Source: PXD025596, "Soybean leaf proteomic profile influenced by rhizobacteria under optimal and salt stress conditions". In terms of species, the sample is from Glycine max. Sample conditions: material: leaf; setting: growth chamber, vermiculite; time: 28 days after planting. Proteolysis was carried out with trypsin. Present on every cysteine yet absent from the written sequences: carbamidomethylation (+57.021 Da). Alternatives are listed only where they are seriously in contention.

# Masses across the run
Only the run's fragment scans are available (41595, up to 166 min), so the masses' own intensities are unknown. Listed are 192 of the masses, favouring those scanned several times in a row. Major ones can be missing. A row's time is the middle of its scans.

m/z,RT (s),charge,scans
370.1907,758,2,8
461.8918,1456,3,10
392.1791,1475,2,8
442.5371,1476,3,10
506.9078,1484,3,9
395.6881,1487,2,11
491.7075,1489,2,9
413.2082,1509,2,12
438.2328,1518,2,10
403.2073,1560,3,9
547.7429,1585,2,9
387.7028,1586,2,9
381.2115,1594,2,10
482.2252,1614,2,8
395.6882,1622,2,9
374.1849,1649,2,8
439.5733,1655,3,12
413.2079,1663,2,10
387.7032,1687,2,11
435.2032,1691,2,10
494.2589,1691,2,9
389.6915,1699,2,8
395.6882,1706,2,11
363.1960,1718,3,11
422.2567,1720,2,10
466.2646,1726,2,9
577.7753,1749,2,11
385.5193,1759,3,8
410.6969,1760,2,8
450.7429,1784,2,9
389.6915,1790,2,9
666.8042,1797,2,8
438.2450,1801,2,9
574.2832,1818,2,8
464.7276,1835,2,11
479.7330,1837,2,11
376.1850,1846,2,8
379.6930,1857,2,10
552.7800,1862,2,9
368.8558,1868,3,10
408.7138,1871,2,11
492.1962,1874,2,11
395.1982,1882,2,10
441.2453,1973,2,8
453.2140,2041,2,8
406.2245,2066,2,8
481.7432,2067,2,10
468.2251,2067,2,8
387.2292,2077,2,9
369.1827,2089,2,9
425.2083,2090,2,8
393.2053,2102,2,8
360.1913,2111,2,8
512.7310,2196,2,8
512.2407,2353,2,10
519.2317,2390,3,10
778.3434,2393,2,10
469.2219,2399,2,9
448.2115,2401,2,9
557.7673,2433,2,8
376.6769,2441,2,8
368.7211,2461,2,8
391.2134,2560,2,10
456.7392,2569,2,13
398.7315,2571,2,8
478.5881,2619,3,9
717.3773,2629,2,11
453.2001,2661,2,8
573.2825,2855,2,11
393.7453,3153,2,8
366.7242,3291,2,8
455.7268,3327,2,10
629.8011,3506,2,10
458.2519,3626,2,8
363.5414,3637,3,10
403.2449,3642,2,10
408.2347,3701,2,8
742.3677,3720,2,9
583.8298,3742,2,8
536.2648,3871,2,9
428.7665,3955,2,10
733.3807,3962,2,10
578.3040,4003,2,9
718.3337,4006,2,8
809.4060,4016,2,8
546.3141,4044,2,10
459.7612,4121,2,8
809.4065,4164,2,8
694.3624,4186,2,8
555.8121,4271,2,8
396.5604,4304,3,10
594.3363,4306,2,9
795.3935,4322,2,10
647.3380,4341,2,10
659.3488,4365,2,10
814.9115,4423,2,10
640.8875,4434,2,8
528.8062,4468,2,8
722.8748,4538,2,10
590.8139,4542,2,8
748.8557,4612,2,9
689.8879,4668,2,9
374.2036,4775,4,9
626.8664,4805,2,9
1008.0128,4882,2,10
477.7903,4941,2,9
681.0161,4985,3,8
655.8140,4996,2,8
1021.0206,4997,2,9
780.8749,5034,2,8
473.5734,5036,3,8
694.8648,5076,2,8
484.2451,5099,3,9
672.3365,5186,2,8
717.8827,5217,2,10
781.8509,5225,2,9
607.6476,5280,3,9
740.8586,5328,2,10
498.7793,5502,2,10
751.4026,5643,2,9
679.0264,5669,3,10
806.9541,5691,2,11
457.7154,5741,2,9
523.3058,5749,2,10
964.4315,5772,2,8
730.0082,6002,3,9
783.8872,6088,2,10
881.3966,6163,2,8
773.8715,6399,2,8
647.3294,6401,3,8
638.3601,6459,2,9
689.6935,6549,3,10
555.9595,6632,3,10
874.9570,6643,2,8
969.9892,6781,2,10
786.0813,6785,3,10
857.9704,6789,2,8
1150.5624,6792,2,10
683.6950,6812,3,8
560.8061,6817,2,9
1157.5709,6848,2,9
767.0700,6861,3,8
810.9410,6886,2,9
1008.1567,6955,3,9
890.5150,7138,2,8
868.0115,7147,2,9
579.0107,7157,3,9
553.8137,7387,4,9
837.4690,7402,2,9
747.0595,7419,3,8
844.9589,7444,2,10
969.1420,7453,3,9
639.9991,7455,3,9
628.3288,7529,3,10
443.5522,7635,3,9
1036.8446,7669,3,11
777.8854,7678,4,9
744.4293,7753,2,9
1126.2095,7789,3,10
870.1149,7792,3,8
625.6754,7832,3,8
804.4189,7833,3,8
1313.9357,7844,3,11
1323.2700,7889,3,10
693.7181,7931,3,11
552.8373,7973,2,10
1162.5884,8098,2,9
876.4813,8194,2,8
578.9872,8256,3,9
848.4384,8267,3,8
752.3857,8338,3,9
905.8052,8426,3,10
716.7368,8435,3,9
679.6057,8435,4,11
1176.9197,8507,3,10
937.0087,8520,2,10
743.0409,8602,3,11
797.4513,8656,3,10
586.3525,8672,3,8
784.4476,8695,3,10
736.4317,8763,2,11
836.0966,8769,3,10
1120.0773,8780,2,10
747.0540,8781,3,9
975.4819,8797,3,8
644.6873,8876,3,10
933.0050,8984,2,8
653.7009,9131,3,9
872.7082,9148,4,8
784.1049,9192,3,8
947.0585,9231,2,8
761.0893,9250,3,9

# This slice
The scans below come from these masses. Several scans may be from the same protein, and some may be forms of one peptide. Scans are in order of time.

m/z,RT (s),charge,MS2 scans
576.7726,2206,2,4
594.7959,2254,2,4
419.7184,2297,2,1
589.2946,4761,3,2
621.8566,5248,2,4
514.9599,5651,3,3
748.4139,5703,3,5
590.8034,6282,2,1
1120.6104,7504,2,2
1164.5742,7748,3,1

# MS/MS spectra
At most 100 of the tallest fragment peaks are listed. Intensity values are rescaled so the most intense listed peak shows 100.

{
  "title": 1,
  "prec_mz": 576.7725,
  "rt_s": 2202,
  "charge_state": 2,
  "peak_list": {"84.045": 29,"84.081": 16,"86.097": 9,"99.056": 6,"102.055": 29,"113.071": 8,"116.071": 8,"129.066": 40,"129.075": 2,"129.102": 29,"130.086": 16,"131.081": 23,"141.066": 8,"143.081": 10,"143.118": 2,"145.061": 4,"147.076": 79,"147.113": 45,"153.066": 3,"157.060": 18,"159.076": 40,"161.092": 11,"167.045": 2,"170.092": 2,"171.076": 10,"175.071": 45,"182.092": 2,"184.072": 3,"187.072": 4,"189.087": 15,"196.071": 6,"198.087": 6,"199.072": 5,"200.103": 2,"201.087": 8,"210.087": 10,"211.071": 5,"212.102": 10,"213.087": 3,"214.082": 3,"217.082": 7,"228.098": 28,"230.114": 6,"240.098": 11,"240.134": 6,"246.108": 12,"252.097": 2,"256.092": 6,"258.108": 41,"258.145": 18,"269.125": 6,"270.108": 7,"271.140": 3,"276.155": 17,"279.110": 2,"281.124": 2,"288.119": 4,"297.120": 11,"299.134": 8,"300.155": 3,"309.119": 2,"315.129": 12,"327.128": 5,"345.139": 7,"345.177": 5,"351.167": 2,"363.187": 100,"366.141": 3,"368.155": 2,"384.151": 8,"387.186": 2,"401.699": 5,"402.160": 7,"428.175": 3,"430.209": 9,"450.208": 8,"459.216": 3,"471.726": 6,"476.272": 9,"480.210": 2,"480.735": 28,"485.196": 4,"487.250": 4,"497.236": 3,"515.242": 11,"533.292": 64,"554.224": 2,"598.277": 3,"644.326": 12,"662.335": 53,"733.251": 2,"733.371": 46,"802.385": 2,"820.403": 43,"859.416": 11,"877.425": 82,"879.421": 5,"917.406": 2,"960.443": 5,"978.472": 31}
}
Hits:
1. SSTGSAEGISEK (confidence 99%)
Fragment assignments: 84.045 immonium E-H2O, 84.081 immonium K-NH3, 86.097 immonium L/I, 102.055 immonium E, 129.102 y1-H2O, 130.086 y1-NH3, 131.081 int(TG-CO), 141.066 int(TG-H2O), 145.061 int(GS), 147.076 a2, 147.113 y1, 157.060 b2-H2O, 159.076 int(TG), 161.092 int(ST-CO), 171.076 int(ST-H2O), 175.071 b2, 187.072 int(EG), 189.087 int(ST), 199.072 int(SE-H2O), 201.087 int(AE), 217.082 int(SE), 228.098 int(STG-H2O), 246.108 int(STG), 258.108 b3-H2O, 258.145 y2-H2O, 270.108 int(SAE-H2O), 276.155 y2, 288.119 int(SAE), 300.155 int(EGI), 315.129 b4-H2O, 345.139 int(GSAE), 345.177 y3-H2O, 363.187 y3, 387.186 int(EGIS), 401.699 y8-H2O^2, 402.160 b5-H2O, 430.209 y9-H2O^2, 476.272 y4, 480.735 y10-H2O^2, 533.292 y5, 644.326 y6-H2O, 662.335 y6, 733.371 y7, 820.403 y8, 859.416 y9-H2O, 877.425 y9, 978.472 y10

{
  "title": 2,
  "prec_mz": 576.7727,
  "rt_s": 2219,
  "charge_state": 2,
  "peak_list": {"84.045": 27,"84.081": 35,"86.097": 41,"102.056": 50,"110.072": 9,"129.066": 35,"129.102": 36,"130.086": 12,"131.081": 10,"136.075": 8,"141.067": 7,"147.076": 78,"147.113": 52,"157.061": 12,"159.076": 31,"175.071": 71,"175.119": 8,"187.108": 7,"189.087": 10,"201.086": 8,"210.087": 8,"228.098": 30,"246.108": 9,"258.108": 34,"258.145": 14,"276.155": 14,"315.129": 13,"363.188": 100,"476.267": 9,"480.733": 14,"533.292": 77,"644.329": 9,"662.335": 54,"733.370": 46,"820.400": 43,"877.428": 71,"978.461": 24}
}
The same precursor as scan 1 and at about the same time. Shared peaks include that scan's y3, y4, y5, y6, y7, y8, y9 and y10.
Hits:
1. SSTGSAEGISEK (confidence 99%)
Fragment assignments: 84.045 immonium E-H2O, 84.081 immonium K-NH3, 86.097 immonium L/I, 102.056 immonium E, 129.102 y1-H2O, 130.086 y1-NH3, 131.081 int(TG-CO), 141.067 int(TG-H2O), 147.076 a2, 147.113 y1, 157.061 b2-H2O, 159.076 int(TG), 175.071 b2, 189.087 int(ST), 201.086 int(AE), 228.098 int(STG-H2O), 246.108 int(STG), 258.108 b3-H2O, 258.145 y2-H2O, 276.155 y2, 315.129 b4-H2O, 363.188 y3, 476.267 y4, 480.733 y10-H2O^2, 533.292 y5, 644.329 y6-H2O, 662.335 y6, 733.370 y7, 820.400 y8, 877.428 y9, 978.461 y10

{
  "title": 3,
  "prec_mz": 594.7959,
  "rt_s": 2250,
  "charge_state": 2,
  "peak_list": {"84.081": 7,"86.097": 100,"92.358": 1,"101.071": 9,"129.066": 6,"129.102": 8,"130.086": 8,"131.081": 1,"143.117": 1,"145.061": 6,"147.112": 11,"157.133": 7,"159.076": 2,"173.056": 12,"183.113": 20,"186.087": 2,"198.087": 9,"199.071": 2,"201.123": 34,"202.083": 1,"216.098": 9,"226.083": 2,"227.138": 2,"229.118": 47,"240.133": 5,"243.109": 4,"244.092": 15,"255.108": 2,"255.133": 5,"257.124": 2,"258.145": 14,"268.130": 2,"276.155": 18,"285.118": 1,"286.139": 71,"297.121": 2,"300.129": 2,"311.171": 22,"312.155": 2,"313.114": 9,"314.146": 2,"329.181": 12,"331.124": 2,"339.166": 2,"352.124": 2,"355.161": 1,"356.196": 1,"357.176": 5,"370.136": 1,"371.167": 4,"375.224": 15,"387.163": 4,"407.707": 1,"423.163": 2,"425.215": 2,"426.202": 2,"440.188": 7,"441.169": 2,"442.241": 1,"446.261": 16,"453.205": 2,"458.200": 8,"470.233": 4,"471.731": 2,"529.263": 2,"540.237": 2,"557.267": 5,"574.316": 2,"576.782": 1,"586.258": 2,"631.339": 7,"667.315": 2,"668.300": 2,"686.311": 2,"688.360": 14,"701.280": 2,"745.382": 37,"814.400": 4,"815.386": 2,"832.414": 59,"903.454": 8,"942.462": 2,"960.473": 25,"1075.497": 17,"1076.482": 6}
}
Hits:
1. LDGASGGGQAVEK (confidence 99%)
Fragment assignments: 84.081 immonium K-NH3, 86.097 immonium L/I, 101.071 immonium Q, 129.066 int(GA), 129.102 y1-H2O, 130.086 y1-NH3, 131.081 int(AS-CO), 145.061 int(SG), 147.112 y1, 159.076 int(AS), 173.056 int(DG), 186.087 int(GQ), 198.087 int(GAS-H2O), 201.123 a2, 202.083 int(SGG), 216.098 int(GAS), 229.118 b2, 243.109 int(GGQ), 244.092 int(DGA), 257.124 int(GQA), 258.145 a3, 268.130 b3-H2O, 276.155 y2, 286.139 b3, 300.129 int(GGGQ), 314.146 int(GGQA), 329.181 a4, 331.124 int(DGAS), 339.166 b4-H2O, 357.176 b4, 375.224 y3, 407.707 y9-H2O^2, 426.202 b5-H2O, 446.261 y4, 471.731 y11-H2O^2, 540.237 b7-H2O, 574.316 y5, 631.339 y6, 688.360 y7, 745.382 y8, 814.400 y9-H2O, 815.386 y9-NH3, 832.414 y9, 903.454 y10, 942.462 y11-H2O, 960.473 y11, 1075.497 y12

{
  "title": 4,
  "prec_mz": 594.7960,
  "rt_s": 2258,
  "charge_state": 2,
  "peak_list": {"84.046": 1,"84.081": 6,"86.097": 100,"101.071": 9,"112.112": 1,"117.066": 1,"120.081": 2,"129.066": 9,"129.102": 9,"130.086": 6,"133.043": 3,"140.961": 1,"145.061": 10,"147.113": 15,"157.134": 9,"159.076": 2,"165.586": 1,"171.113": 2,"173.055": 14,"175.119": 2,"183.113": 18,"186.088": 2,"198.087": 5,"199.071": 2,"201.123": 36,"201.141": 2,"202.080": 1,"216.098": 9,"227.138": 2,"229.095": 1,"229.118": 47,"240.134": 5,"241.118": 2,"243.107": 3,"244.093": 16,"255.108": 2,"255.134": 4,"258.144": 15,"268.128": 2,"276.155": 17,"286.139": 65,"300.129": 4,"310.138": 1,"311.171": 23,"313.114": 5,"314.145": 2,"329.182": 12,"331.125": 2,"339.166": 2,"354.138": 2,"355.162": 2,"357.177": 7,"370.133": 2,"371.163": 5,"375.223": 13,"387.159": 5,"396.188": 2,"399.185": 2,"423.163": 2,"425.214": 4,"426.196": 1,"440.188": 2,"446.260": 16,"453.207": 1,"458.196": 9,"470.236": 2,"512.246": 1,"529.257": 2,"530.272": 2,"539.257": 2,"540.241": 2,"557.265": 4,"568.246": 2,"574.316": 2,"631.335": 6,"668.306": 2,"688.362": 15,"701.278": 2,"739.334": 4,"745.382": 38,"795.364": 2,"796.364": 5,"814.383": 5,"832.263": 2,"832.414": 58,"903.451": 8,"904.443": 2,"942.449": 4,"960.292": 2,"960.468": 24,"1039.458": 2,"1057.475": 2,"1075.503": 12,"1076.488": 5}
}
Same precursor as scan 3 and at about the same time. The peaks in common include scan 3's y5, y6, y7, y8, y9, y10, y11 and y12.
Hits:
1. LDGASGGGQAVEK (confidence 99%)
Fragment assignments: 84.046 immonium E-H2O, 84.081 immonium K-NH3, 86.097 immonium L/I, 101.071 immonium Q, 117.066 int(SG-CO), 129.066 int(GA), 129.102 y1-H2O, 130.086 y1-NH3, 145.061 int(SG), 147.113 y1, 159.076 int(AS), 171.113 int(AV), 173.055 int(DG), 186.088 int(GQ), 198.087 int(GAS-H2O), 201.123 a2, 202.080 int(SGG), 216.098 int(GAS), 229.118 b2, 243.107 int(GGQ), 244.093 int(DGA), 258.144 a3, 268.128 b3-H2O, 276.155 y2, 286.139 b3, 300.129 int(GGGQ), 314.145 int(GGQA), 329.182 a4, 331.125 int(DGAS), 339.166 b4-H2O, 357.177 b4, 375.223 y3, 426.196 b5-H2O, 446.260 y4, 540.241 b7-H2O, 574.316 y5, 631.335 y6, 688.362 y7, 745.382 y8, 796.364 b10-H2O, 832.414 y9, 903.451 y10, 960.468 y11, 1075.503 y12

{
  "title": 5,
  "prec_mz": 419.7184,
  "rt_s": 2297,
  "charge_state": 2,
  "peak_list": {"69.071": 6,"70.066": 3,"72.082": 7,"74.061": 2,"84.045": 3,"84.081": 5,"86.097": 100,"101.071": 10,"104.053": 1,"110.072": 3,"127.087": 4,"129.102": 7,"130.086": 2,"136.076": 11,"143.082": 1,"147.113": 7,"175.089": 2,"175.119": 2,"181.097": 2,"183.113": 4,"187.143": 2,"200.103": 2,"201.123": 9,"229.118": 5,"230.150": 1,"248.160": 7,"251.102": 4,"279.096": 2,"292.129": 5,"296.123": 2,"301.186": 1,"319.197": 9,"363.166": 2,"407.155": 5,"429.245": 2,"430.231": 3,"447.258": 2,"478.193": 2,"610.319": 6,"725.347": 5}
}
Hits:
1. IDYQATK (confidence 99%)
Fragment assignments: 74.061 immonium T, 84.045 immonium Q-NH3, 84.081 immonium K-NH3, 86.097 immonium L/I, 101.071 immonium Q, 129.102 y1-H2O, 130.086 y1-NH3, 136.076 immonium Y, 147.113 y1, 200.103 int(QA), 201.123 a2, 229.118 b2, 230.150 y2-H2O, 248.160 y2, 251.102 int(DY-CO), 279.096 int(DY), 292.129 int(YQ), 301.186 y3-H2O, 319.197 y3, 363.166 int(YQA), 407.155 int(DYQ), 429.245 y4-H2O, 430.231 y4-NH3, 447.258 y4, 478.193 int(DYQA), 610.319 y5, 725.347 y6

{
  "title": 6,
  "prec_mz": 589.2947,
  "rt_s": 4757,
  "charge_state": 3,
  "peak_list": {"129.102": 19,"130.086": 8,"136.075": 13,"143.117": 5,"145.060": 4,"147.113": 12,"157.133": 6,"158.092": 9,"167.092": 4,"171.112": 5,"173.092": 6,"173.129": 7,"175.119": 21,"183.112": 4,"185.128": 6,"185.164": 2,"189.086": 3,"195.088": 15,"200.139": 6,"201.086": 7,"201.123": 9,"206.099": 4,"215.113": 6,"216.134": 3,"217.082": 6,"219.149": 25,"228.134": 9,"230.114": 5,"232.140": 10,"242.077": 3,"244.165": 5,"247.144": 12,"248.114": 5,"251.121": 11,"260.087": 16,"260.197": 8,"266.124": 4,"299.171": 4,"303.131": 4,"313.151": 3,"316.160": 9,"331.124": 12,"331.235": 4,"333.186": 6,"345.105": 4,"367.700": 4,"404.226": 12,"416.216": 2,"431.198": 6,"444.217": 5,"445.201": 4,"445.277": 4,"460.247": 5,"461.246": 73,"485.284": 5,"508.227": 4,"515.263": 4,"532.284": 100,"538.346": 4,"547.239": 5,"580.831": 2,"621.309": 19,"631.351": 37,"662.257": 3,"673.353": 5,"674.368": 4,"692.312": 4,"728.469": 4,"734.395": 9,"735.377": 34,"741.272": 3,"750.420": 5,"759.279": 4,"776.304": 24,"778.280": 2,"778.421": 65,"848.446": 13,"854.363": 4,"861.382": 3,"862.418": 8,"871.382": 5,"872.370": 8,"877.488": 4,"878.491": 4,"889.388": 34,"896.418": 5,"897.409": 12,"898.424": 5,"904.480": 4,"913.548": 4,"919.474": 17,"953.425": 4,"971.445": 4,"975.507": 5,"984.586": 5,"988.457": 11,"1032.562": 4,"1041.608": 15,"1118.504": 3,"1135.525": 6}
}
Hits:
1. TDSKDDNLVFVAGATGR (confidence 99%)
Fragment assignments: 143.117 int(VA-CO), 158.092 y1-NH3, 171.112 int(VA), 173.092 int(AT), 175.119 y1, 189.086 a2, 200.139 int(NL-CO), 215.113 y2-NH3, 216.134 int(SK), 217.082 b2, 219.149 int(VF-CO), 228.134 int(NL), 230.114 int(GAT), 232.140 y2, 247.144 int(VF), 299.171 int(VAGA), 316.160 y3-NH3, 333.186 y3, 345.105 int(DDN), 404.226 y4, 444.217 y5-NH3, 445.201 b8^2, 461.246 y5, 532.284 y6, 547.239 b5, 631.351 y7, 662.257 b6, 759.279 b7-NH3, 776.304 b7, 778.421 y8, 871.382 b8-H2O, 872.370 b8-NH3, 877.488 y9, 878.491 y9 13C, 889.388 b8, 988.457 b9, 1118.504 b10-NH3, 1135.525 b10

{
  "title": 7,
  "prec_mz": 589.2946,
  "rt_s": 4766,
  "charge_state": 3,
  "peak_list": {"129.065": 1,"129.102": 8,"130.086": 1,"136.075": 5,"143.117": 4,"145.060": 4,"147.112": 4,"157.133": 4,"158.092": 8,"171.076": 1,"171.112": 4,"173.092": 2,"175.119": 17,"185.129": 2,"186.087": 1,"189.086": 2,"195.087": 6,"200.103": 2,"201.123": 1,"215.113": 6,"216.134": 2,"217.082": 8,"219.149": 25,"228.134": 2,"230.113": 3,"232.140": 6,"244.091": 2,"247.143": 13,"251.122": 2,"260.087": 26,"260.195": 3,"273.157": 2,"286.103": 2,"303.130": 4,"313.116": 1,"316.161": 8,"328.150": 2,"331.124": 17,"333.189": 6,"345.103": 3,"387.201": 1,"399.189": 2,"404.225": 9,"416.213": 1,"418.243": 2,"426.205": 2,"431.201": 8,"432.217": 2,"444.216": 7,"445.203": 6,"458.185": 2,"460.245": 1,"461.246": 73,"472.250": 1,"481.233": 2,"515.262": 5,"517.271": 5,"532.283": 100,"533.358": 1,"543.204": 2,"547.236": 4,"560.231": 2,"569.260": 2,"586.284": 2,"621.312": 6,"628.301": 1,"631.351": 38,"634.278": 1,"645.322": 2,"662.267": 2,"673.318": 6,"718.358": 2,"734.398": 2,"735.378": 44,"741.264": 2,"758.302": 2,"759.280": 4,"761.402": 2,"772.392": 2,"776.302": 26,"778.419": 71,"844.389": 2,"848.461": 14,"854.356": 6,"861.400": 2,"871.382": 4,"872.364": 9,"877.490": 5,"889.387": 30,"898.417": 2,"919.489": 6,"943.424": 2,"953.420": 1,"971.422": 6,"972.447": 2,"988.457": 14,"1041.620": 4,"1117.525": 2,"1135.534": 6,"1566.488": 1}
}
Same precursor as scan 6 and at about the same time. Shared peaks include scan 6's y2, y3, y4, y5, y6, y7, y8 and y9.
Hits:
1. TDSKDDNLVFVAGATGR (confidence 99%)
Fragment assignments: 129.065 int(AG), 143.117 int(VA-CO), 158.092 y1-NH3, 171.112 int(VA), 173.092 int(AT), 175.119 y1, 189.086 a2, 200.103 int(AGA), 215.113 y2-NH3, 216.134 int(SK), 217.082 b2, 219.149 int(VF-CO), 228.134 int(NL), 230.113 int(GAT), 232.140 y2, 247.143 int(VF), 286.103 b3-H2O, 316.161 y3-NH3, 333.189 y3, 345.103 int(DDN), 387.201 y4-NH3, 404.225 y4, 444.216 y5-NH3, 458.185 int(DDNL), 461.246 y5, 515.262 y6-NH3, 517.271 y15^3, 532.283 y6, 547.236 b5, 631.351 y7, 662.267 b6, 673.318 b13-NH3^2, 759.280 b7-NH3, 776.302 b7, 778.419 y8, 861.400 a8, 871.382 b8-H2O, 872.364 b8-NH3, 877.490 y9, 889.387 b8, 971.422 b9-NH3, 988.457 b9, 1117.525 b10-H2O, 1135.534 b10

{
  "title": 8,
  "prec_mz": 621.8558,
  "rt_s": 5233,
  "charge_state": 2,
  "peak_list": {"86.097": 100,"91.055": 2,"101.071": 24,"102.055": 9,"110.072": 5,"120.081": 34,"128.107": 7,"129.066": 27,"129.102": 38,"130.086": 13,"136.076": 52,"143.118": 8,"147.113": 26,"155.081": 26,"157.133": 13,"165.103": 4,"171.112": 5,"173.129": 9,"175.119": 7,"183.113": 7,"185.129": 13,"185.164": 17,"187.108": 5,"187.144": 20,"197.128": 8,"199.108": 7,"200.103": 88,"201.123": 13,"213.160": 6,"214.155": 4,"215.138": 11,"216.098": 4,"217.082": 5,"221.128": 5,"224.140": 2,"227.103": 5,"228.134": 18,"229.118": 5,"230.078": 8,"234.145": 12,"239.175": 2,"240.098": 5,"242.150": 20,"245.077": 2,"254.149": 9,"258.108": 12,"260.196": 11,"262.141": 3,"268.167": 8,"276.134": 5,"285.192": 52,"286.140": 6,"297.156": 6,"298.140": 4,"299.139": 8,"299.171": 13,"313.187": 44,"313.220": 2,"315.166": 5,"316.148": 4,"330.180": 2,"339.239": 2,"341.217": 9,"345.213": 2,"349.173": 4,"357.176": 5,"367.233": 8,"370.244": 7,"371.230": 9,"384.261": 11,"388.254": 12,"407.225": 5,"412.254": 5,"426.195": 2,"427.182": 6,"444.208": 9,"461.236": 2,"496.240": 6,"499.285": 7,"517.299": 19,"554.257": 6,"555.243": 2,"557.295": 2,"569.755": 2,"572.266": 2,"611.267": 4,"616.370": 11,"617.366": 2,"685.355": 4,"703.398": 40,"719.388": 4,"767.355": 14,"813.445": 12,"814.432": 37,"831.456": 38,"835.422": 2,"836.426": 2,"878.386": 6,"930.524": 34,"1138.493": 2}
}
Hits:
1. AGALVQSVEQLK (confidence 99%)
Fragment assignments: 86.097 immonium L/I, 101.071 a2, 102.055 immonium E, 129.066 b2, 129.102 y1-H2O, 130.086 y1-NH3, 147.113 y1, 157.133 int(AL-CO), 185.129 int(AL), 185.164 int(LV-CO), 187.108 int(SV), 200.103 b3, 201.123 int(VE-CO), 213.160 int(LV), 214.155 int(QL-CO), 216.098 int(QS), 228.134 int(VQ), 229.118 int(VE), 240.098 int(EQ-H2O), 242.150 int(QL), 258.108 int(EQ), 260.196 y2, 285.192 a4, 297.156 int(VQS-H2O), 298.140 int(SVE-H2O), 313.187 b4, 315.166 int(VQS), 316.148 int(SVE), 341.217 int(LVQ), 357.176 int(VEQ), 370.244 y3-H2O, 371.230 y3-NH3, 384.261 a5, 388.254 y3, 407.225 y7-H2O^2, 412.254 b5, 444.208 int(QSVE), 499.285 y4-H2O, 517.299 y4, 616.370 y5, 703.398 y6, 813.445 y7-H2O, 814.432 y7-NH3, 831.456 y7, 930.524 y8

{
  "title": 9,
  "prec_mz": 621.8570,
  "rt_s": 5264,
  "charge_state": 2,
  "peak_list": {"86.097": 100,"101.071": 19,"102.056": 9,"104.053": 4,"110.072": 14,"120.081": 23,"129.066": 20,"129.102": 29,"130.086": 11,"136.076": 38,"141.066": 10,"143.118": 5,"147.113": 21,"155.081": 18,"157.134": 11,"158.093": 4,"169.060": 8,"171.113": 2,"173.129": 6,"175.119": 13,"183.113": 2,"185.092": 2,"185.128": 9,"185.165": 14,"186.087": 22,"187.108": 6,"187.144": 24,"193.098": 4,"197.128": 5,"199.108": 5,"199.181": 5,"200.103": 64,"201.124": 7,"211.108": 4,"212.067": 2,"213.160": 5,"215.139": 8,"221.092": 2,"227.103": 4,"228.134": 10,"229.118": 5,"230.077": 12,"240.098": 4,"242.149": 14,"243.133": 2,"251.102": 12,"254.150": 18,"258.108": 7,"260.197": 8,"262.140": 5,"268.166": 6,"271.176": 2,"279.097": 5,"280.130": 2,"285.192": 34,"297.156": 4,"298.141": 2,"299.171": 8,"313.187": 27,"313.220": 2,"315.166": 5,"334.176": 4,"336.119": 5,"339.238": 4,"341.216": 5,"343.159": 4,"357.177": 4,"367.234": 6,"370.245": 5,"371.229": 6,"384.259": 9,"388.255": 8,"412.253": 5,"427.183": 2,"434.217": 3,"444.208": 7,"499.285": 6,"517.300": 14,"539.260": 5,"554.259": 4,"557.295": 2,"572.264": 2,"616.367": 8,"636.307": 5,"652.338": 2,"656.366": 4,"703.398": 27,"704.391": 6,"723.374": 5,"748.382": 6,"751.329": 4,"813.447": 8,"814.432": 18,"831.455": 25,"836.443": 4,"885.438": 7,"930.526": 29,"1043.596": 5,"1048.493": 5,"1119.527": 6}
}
The same precursor as scan 8. Recurring here: scan 8's y1, y2, y3, y4, y5, y6, y7 and y8.
Hits:
1. AGALVQSVEQLK (confidence 99%)
Fragment assignments: 86.097 immonium L/I, 101.071 a2, 102.056 immonium E, 129.066 b2, 129.102 y1-H2O, 130.086 y1-NH3, 147.113 y1, 157.134 int(AL-CO), 185.128 int(AL), 185.165 int(LV-CO), 187.108 int(SV), 200.103 b3, 201.124 int(VE-CO), 211.108 int(VE-H2O), 213.160 int(LV), 228.134 int(VQ), 229.118 int(VE), 240.098 int(EQ-H2O), 242.149 int(QL), 258.108 int(EQ), 260.197 y2, 285.192 a4, 297.156 int(VQS-H2O), 313.187 b4, 315.166 int(VQS), 341.216 int(LVQ), 357.177 int(VEQ), 370.245 y3-H2O, 371.229 y3-NH3, 384.259 a5, 388.255 y3, 412.253 b5, 444.208 int(QSVE), 499.285 y4-H2O, 517.300 y4, 616.367 y5, 703.398 y6, 813.447 y7-H2O, 814.432 y7-NH3, 831.455 y7, 930.526 y8

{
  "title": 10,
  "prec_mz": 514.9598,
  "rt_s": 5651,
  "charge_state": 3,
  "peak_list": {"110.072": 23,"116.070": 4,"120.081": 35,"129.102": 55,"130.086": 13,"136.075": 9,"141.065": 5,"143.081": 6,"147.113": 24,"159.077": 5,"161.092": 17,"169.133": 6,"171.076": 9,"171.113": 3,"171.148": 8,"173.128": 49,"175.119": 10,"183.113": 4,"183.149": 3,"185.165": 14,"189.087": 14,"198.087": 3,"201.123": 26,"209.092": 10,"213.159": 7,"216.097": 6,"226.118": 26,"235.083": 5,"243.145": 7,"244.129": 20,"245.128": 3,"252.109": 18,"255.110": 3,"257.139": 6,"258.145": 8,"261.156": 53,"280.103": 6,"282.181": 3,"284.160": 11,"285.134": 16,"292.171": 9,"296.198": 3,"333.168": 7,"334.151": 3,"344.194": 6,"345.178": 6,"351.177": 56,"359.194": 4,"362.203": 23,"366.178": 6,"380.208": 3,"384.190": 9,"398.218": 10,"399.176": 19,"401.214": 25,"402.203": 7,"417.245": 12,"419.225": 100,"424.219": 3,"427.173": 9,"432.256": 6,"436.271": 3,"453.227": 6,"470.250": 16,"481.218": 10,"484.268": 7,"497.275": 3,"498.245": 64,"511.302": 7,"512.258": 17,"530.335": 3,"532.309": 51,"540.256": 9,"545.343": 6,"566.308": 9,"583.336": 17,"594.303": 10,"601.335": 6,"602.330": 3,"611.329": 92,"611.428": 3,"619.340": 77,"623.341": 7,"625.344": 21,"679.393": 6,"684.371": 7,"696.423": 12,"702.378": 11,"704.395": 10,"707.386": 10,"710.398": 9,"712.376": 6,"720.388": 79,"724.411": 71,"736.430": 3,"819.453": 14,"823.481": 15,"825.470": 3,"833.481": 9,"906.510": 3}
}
Hits:
1. VNHFILVTSLGTNK (confidence 99%)
Fragment assignments: 110.072 immonium H, 120.081 immonium F, 129.102 y1-H2O, 130.086 y1-NH3, 141.065 int(GT-H2O), 147.113 y1, 159.077 int(GT), 161.092 int(TS-CO), 171.076 int(TS-H2O), 171.113 int(LG), 173.128 int(VT-CO), 183.113 int(VT-H2O), 185.165 int(LV-CO), 189.087 int(TS), 198.087 int(TN-H2O), 201.123 int(VT), 213.159 int(LV), 216.097 int(TN), 243.145 y2-H2O, 244.129 y2-NH3, 252.109 int(NH), 257.139 int(HF-CO), 258.145 y5-NH3^2, 261.156 y2, 285.134 int(HF), 333.168 b3-H2O, 334.151 b3-NH3, 344.194 y3-H2O, 345.178 y3-NH3, 351.177 b3, 359.194 int(TSLG), 362.203 y3, 398.218 int(HFI), 399.176 int(NHF), 401.214 y4-H2O, 419.225 y4, 470.250 a4, 481.218 b4-NH3, 497.275 b9-H2O^2, 498.245 b4, 511.302 int(HFIL), 512.258 int(NHFI), 532.309 y5, 583.336 a5, 594.303 b5-NH3, 601.335 y6-H2O, 611.329 b5, 619.340 y6, 696.423 a6, 702.378 y7-H2O, 707.386 b6-NH3, 720.388 y7, 724.411 b6, 819.453 y8, 823.481 b7, 906.510 b8-H2O

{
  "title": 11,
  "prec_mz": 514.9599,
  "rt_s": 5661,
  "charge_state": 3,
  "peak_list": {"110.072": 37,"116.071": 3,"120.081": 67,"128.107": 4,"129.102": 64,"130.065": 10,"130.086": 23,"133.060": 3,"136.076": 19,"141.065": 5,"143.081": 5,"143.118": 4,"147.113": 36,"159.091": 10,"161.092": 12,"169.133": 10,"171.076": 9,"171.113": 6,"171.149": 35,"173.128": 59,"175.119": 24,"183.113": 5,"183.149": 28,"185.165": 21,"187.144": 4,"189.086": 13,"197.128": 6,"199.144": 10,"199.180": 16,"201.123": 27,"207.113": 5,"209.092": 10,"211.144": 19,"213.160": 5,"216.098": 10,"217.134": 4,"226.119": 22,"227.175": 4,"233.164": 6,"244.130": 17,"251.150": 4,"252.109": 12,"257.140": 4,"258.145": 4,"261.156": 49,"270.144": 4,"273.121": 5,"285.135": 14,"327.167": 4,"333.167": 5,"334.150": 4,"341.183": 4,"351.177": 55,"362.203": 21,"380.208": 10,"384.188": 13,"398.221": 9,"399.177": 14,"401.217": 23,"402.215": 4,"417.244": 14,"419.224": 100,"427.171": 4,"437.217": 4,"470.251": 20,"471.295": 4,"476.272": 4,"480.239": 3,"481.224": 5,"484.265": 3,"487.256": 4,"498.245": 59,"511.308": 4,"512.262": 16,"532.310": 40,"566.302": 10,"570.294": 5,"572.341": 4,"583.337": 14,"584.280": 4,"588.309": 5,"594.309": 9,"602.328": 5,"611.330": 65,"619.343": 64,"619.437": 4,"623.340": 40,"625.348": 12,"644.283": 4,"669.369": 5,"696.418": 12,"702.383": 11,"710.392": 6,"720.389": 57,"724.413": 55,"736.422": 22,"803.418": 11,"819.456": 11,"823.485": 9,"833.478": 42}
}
The same precursor as scan 10 and at about the same time. Shared peaks include scan 10's y1, y2, y3, y4, y5, y6, y7 and y8.
Hits:
1. VNHFILVTSLGTNK (confidence 99%)
Fragment assignments: 110.072 immonium H, 120.081 immonium F, 129.102 y1-H2O, 130.086 y1-NH3, 143.118 int(LG-CO), 147.113 y1, 161.092 int(TS-CO), 171.076 int(TS-H2O), 171.113 int(LG), 173.128 int(VT-CO), 183.113 int(VT-H2O), 185.165 int(LV-CO), 189.086 int(TS), 199.180 int(IL-CO), 201.123 int(VT), 213.160 int(LV), 216.098 int(TN), 227.175 int(IL), 244.130 y2-NH3, 252.109 int(NH), 257.140 int(HF-CO), 258.145 y5-NH3^2, 261.156 y2, 273.121 int(GTN), 285.135 int(HF), 333.167 b3-H2O, 334.150 b3-NH3, 351.177 b3, 362.203 y3, 398.221 int(HFI), 399.177 int(NHF), 401.217 y4-H2O, 419.224 y4, 470.251 a4, 480.239 b4-H2O, 481.224 b4-NH3, 498.245 b4, 512.262 int(NHFI), 532.310 y5, 583.337 a5, 594.309 b5-NH3, 611.330 b5, 619.343 y6, 696.418 a6, 702.383 y7-H2O, 720.389 y7, 724.413 b6, 819.456 y8, 823.485 b7

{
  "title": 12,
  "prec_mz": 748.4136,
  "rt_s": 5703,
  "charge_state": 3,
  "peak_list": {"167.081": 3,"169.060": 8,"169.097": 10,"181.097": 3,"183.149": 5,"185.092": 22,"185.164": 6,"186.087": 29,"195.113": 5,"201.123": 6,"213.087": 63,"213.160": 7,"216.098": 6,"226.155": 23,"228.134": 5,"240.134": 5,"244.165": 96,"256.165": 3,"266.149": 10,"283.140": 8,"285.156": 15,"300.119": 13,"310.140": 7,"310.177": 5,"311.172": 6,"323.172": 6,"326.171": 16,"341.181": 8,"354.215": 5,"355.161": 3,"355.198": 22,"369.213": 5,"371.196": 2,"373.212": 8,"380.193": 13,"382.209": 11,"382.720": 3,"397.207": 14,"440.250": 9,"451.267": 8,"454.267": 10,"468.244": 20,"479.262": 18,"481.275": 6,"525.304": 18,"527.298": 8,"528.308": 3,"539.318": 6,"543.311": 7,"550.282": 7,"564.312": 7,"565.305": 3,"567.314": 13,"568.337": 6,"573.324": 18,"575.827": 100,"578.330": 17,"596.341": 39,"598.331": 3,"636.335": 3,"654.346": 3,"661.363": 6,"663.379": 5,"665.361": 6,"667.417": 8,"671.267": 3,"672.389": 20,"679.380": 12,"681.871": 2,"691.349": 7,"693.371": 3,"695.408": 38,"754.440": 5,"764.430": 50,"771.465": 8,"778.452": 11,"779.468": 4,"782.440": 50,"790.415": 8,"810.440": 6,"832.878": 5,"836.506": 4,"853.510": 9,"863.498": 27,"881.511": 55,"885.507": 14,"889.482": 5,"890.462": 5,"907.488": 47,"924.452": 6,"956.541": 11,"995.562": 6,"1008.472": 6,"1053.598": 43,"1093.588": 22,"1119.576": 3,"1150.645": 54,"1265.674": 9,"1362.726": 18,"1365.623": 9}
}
Hits:
1. KPDIAAVSVPDPPANVVTVEPK (confidence 99%)
Fragment assignments: 169.097 int(PA), 185.092 int(PD-CO), 186.087 int(AN), 195.113 int(PP), 201.123 int(VT), 213.087 int(PD), 226.155 b2, 244.165 y2, 256.165 int(IAA), 266.149 int(PPA), 283.140 int(PAN), 285.156 int(ANV), 310.140 int(PDP), 323.172 b3-H2O, 326.171 int(PDI), 341.181 b3, 355.198 y3-H2O, 373.212 y3, 380.193 int(PPAN), 382.209 int(PANV), 382.720 b8-H2O^2, 397.207 int(PDIA), 454.267 b4, 468.244 int(PDIAA), 479.262 int(PPANV), 481.275 b10-NH3^2, 525.304 b5, 527.298 y10^2, 567.314 y11-NH3^2, 573.324 y5, 575.827 y11^2, 578.330 b6-H2O, 596.341 b6, 667.417 a7, 672.389 y6, 681.871 y13^2, 695.408 b7, 754.440 y7-NH3, 764.430 b8-H2O, 771.465 y7, 782.440 b8, 853.510 a9, 863.498 b9-H2O, 881.511 b9, 885.507 y8, 956.541 y9, 1053.598 y10, 1093.588 b11, 1150.645 y11, 1265.674 y12, 1362.726 y13

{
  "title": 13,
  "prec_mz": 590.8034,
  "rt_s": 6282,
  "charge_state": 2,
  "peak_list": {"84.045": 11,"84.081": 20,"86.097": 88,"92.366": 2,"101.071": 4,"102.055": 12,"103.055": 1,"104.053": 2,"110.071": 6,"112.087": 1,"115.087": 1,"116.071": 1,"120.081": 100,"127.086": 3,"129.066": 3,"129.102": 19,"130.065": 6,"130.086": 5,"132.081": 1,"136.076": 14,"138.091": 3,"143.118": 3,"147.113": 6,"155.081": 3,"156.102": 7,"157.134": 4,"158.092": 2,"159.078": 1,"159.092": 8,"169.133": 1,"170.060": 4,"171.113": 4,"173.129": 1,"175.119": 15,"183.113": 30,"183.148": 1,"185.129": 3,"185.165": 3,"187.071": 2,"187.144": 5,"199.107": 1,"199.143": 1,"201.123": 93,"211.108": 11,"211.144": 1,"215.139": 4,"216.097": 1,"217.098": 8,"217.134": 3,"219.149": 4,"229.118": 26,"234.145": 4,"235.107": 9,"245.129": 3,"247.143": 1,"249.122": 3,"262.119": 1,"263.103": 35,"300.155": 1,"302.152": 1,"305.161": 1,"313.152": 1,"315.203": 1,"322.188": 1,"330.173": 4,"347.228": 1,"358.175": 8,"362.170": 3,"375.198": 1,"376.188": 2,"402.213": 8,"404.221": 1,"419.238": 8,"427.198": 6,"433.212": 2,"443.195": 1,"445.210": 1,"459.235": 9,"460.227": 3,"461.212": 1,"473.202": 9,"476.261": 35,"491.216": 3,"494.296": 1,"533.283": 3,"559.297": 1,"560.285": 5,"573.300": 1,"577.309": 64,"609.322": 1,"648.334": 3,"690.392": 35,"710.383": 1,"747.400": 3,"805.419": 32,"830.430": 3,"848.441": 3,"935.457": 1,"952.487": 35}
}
Hits:
1. EVFDITGPFR (confidence 99%)
Fragment assignments: 84.045 immonium E-H2O, 86.097 immonium L/I, 102.055 a1, 112.087 immonium R-NH3, 120.081 immonium F, 127.086 int(GP-CO), 155.081 int(GP), 158.092 y1-NH3, 159.078 int(TG), 175.119 y1, 187.144 int(IT-CO), 201.123 a2, 211.108 b2-H2O, 215.139 int(IT), 217.134 int(PF-CO), 219.149 int(VF-CO), 229.118 b2, 235.107 int(FD-CO), 245.129 int(PF), 247.143 int(VF), 263.103 int(FD), 302.152 int(GPF), 305.161 y2-NH3, 322.188 y2, 358.175 b3-H2O, 362.170 int(VFD), 376.188 b3, 402.213 y3-NH3, 419.238 y3, 459.235 y4-NH3, 473.202 b4-H2O, 476.261 y4, 491.216 b4, 559.297 y5-H2O, 560.285 y5-NH3, 577.309 y5, 690.392 y6, 805.419 y7, 935.457 y8-NH3, 952.487 y8
Probably co-isolated: KLYEGGVTLPTNFLSK, 3+, precursor 589.66. Ions: 147.113 y1, 234.145 y2, 347.228 y3, 494.296 y4, 648.334 b6, 747.400 b7

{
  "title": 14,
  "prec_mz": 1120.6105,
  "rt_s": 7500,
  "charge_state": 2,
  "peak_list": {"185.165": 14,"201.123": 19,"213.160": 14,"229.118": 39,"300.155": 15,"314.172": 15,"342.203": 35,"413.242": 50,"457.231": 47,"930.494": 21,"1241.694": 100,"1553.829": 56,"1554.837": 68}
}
Hits:
1. IVEAIAETTAPLTPMEELLAK (confidence 90%)
Fragment assignments: 185.165 a2, 201.123 y2-NH3, 213.160 b2, 229.118 int(VE), 300.155 int(VEA), 314.172 int(EAI), 342.203 b3, 413.242 b4, 930.494 y8, 1241.694 y11

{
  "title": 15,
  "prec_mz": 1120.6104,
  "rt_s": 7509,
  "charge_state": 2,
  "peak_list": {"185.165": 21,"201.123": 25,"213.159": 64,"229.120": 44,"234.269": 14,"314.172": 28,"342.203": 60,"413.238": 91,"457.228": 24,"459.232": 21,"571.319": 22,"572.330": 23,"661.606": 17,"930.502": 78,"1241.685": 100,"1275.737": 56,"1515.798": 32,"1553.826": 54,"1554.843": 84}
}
Same precursor as scan 14 and at about the same time. The peaks in common include scan 14's b2, b3, b4, y8 and y11.
Hits:
1. IVEAIAETTAPLTPMEELLAK (confidence 90%)
Fragment assignments: 185.165 a2, 201.123 y2-NH3, 213.159 b2, 229.120 int(VE), 314.172 int(EAI), 342.203 b3, 413.238 b4, 930.502 y8, 1241.685 y11

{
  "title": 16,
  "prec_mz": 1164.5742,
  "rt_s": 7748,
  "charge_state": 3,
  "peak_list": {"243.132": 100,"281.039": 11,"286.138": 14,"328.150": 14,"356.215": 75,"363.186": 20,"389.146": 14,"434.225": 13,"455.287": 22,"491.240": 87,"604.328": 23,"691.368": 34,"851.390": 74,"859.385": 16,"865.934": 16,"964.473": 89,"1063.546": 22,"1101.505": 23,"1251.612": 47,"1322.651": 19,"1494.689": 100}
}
Hits:
1. LEIVECDLEKPETIGSALGDASTVICSIGASEK (confidence 99%)
Fragment assignments: 243.132 b2, 286.138 int(LGD), 328.150 int(PET), 356.215 b3, 363.186 y3, 389.146 int(VEC), 434.225 y4, 455.287 b4, 491.240 y5, 604.328 y6, 691.368 y7, 851.390 y8, 859.385 b7, 964.473 y9, 1063.546 y10, 1101.505 b9, 1251.612 y12, 1322.651 y13, 1494.689 y15

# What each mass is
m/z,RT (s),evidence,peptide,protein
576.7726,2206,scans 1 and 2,SSTGSAEGISEK,NAD(P)-binding domain-containing protein (I1LQ66)
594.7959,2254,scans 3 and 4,LDGASGGGQAVEK,NAD(P)-binding domain-containing protein (I1LQ66)
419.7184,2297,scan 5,IDYQATK,NAD(P)-binding domain-containing protein (I1LQ66)
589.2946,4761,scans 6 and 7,TDSKDDNLVFVAGATGR,NAD(P)-binding domain-containing protein (I1LQ66)
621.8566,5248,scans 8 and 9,AGALVQSVEQLK,NAD(P)-binding domain-containing protein (I1LQ66)
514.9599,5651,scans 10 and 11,VNHFILVTSLGTNK,NAD(P)-binding domain-containing protein (I1LQ66)
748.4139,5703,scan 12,KPDIAAVSVPDPPANVVTVEPK,NAD(P)-binding domain-containing protein (I1LQ66)
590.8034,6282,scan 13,EVFDITGPFR,NAD(P)-binding domain-containing protein (I1LQ66)
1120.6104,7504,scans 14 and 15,IVEAIAETTAPLTPMEELLAK,NAD(P)-binding domain-containing protein (I1LQ66)
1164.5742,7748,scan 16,LEIVECDLEKPETIGSALGDASTVICSIGASEK,NAD(P)-binding domain-containing protein (I1LQ66)

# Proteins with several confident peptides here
- Scans 1, 2, 3, 4, 5, 6, 7, 8, 9, 10, 11, 12, 13, 14, 15 and 16: 10 peptides of NAD(P)-binding domain-containing protein (LOC100779056, I1LQ66). These scans cover residues 65-93, 119-193, 204-217, 306-326 and 339-360 of its 528 residues.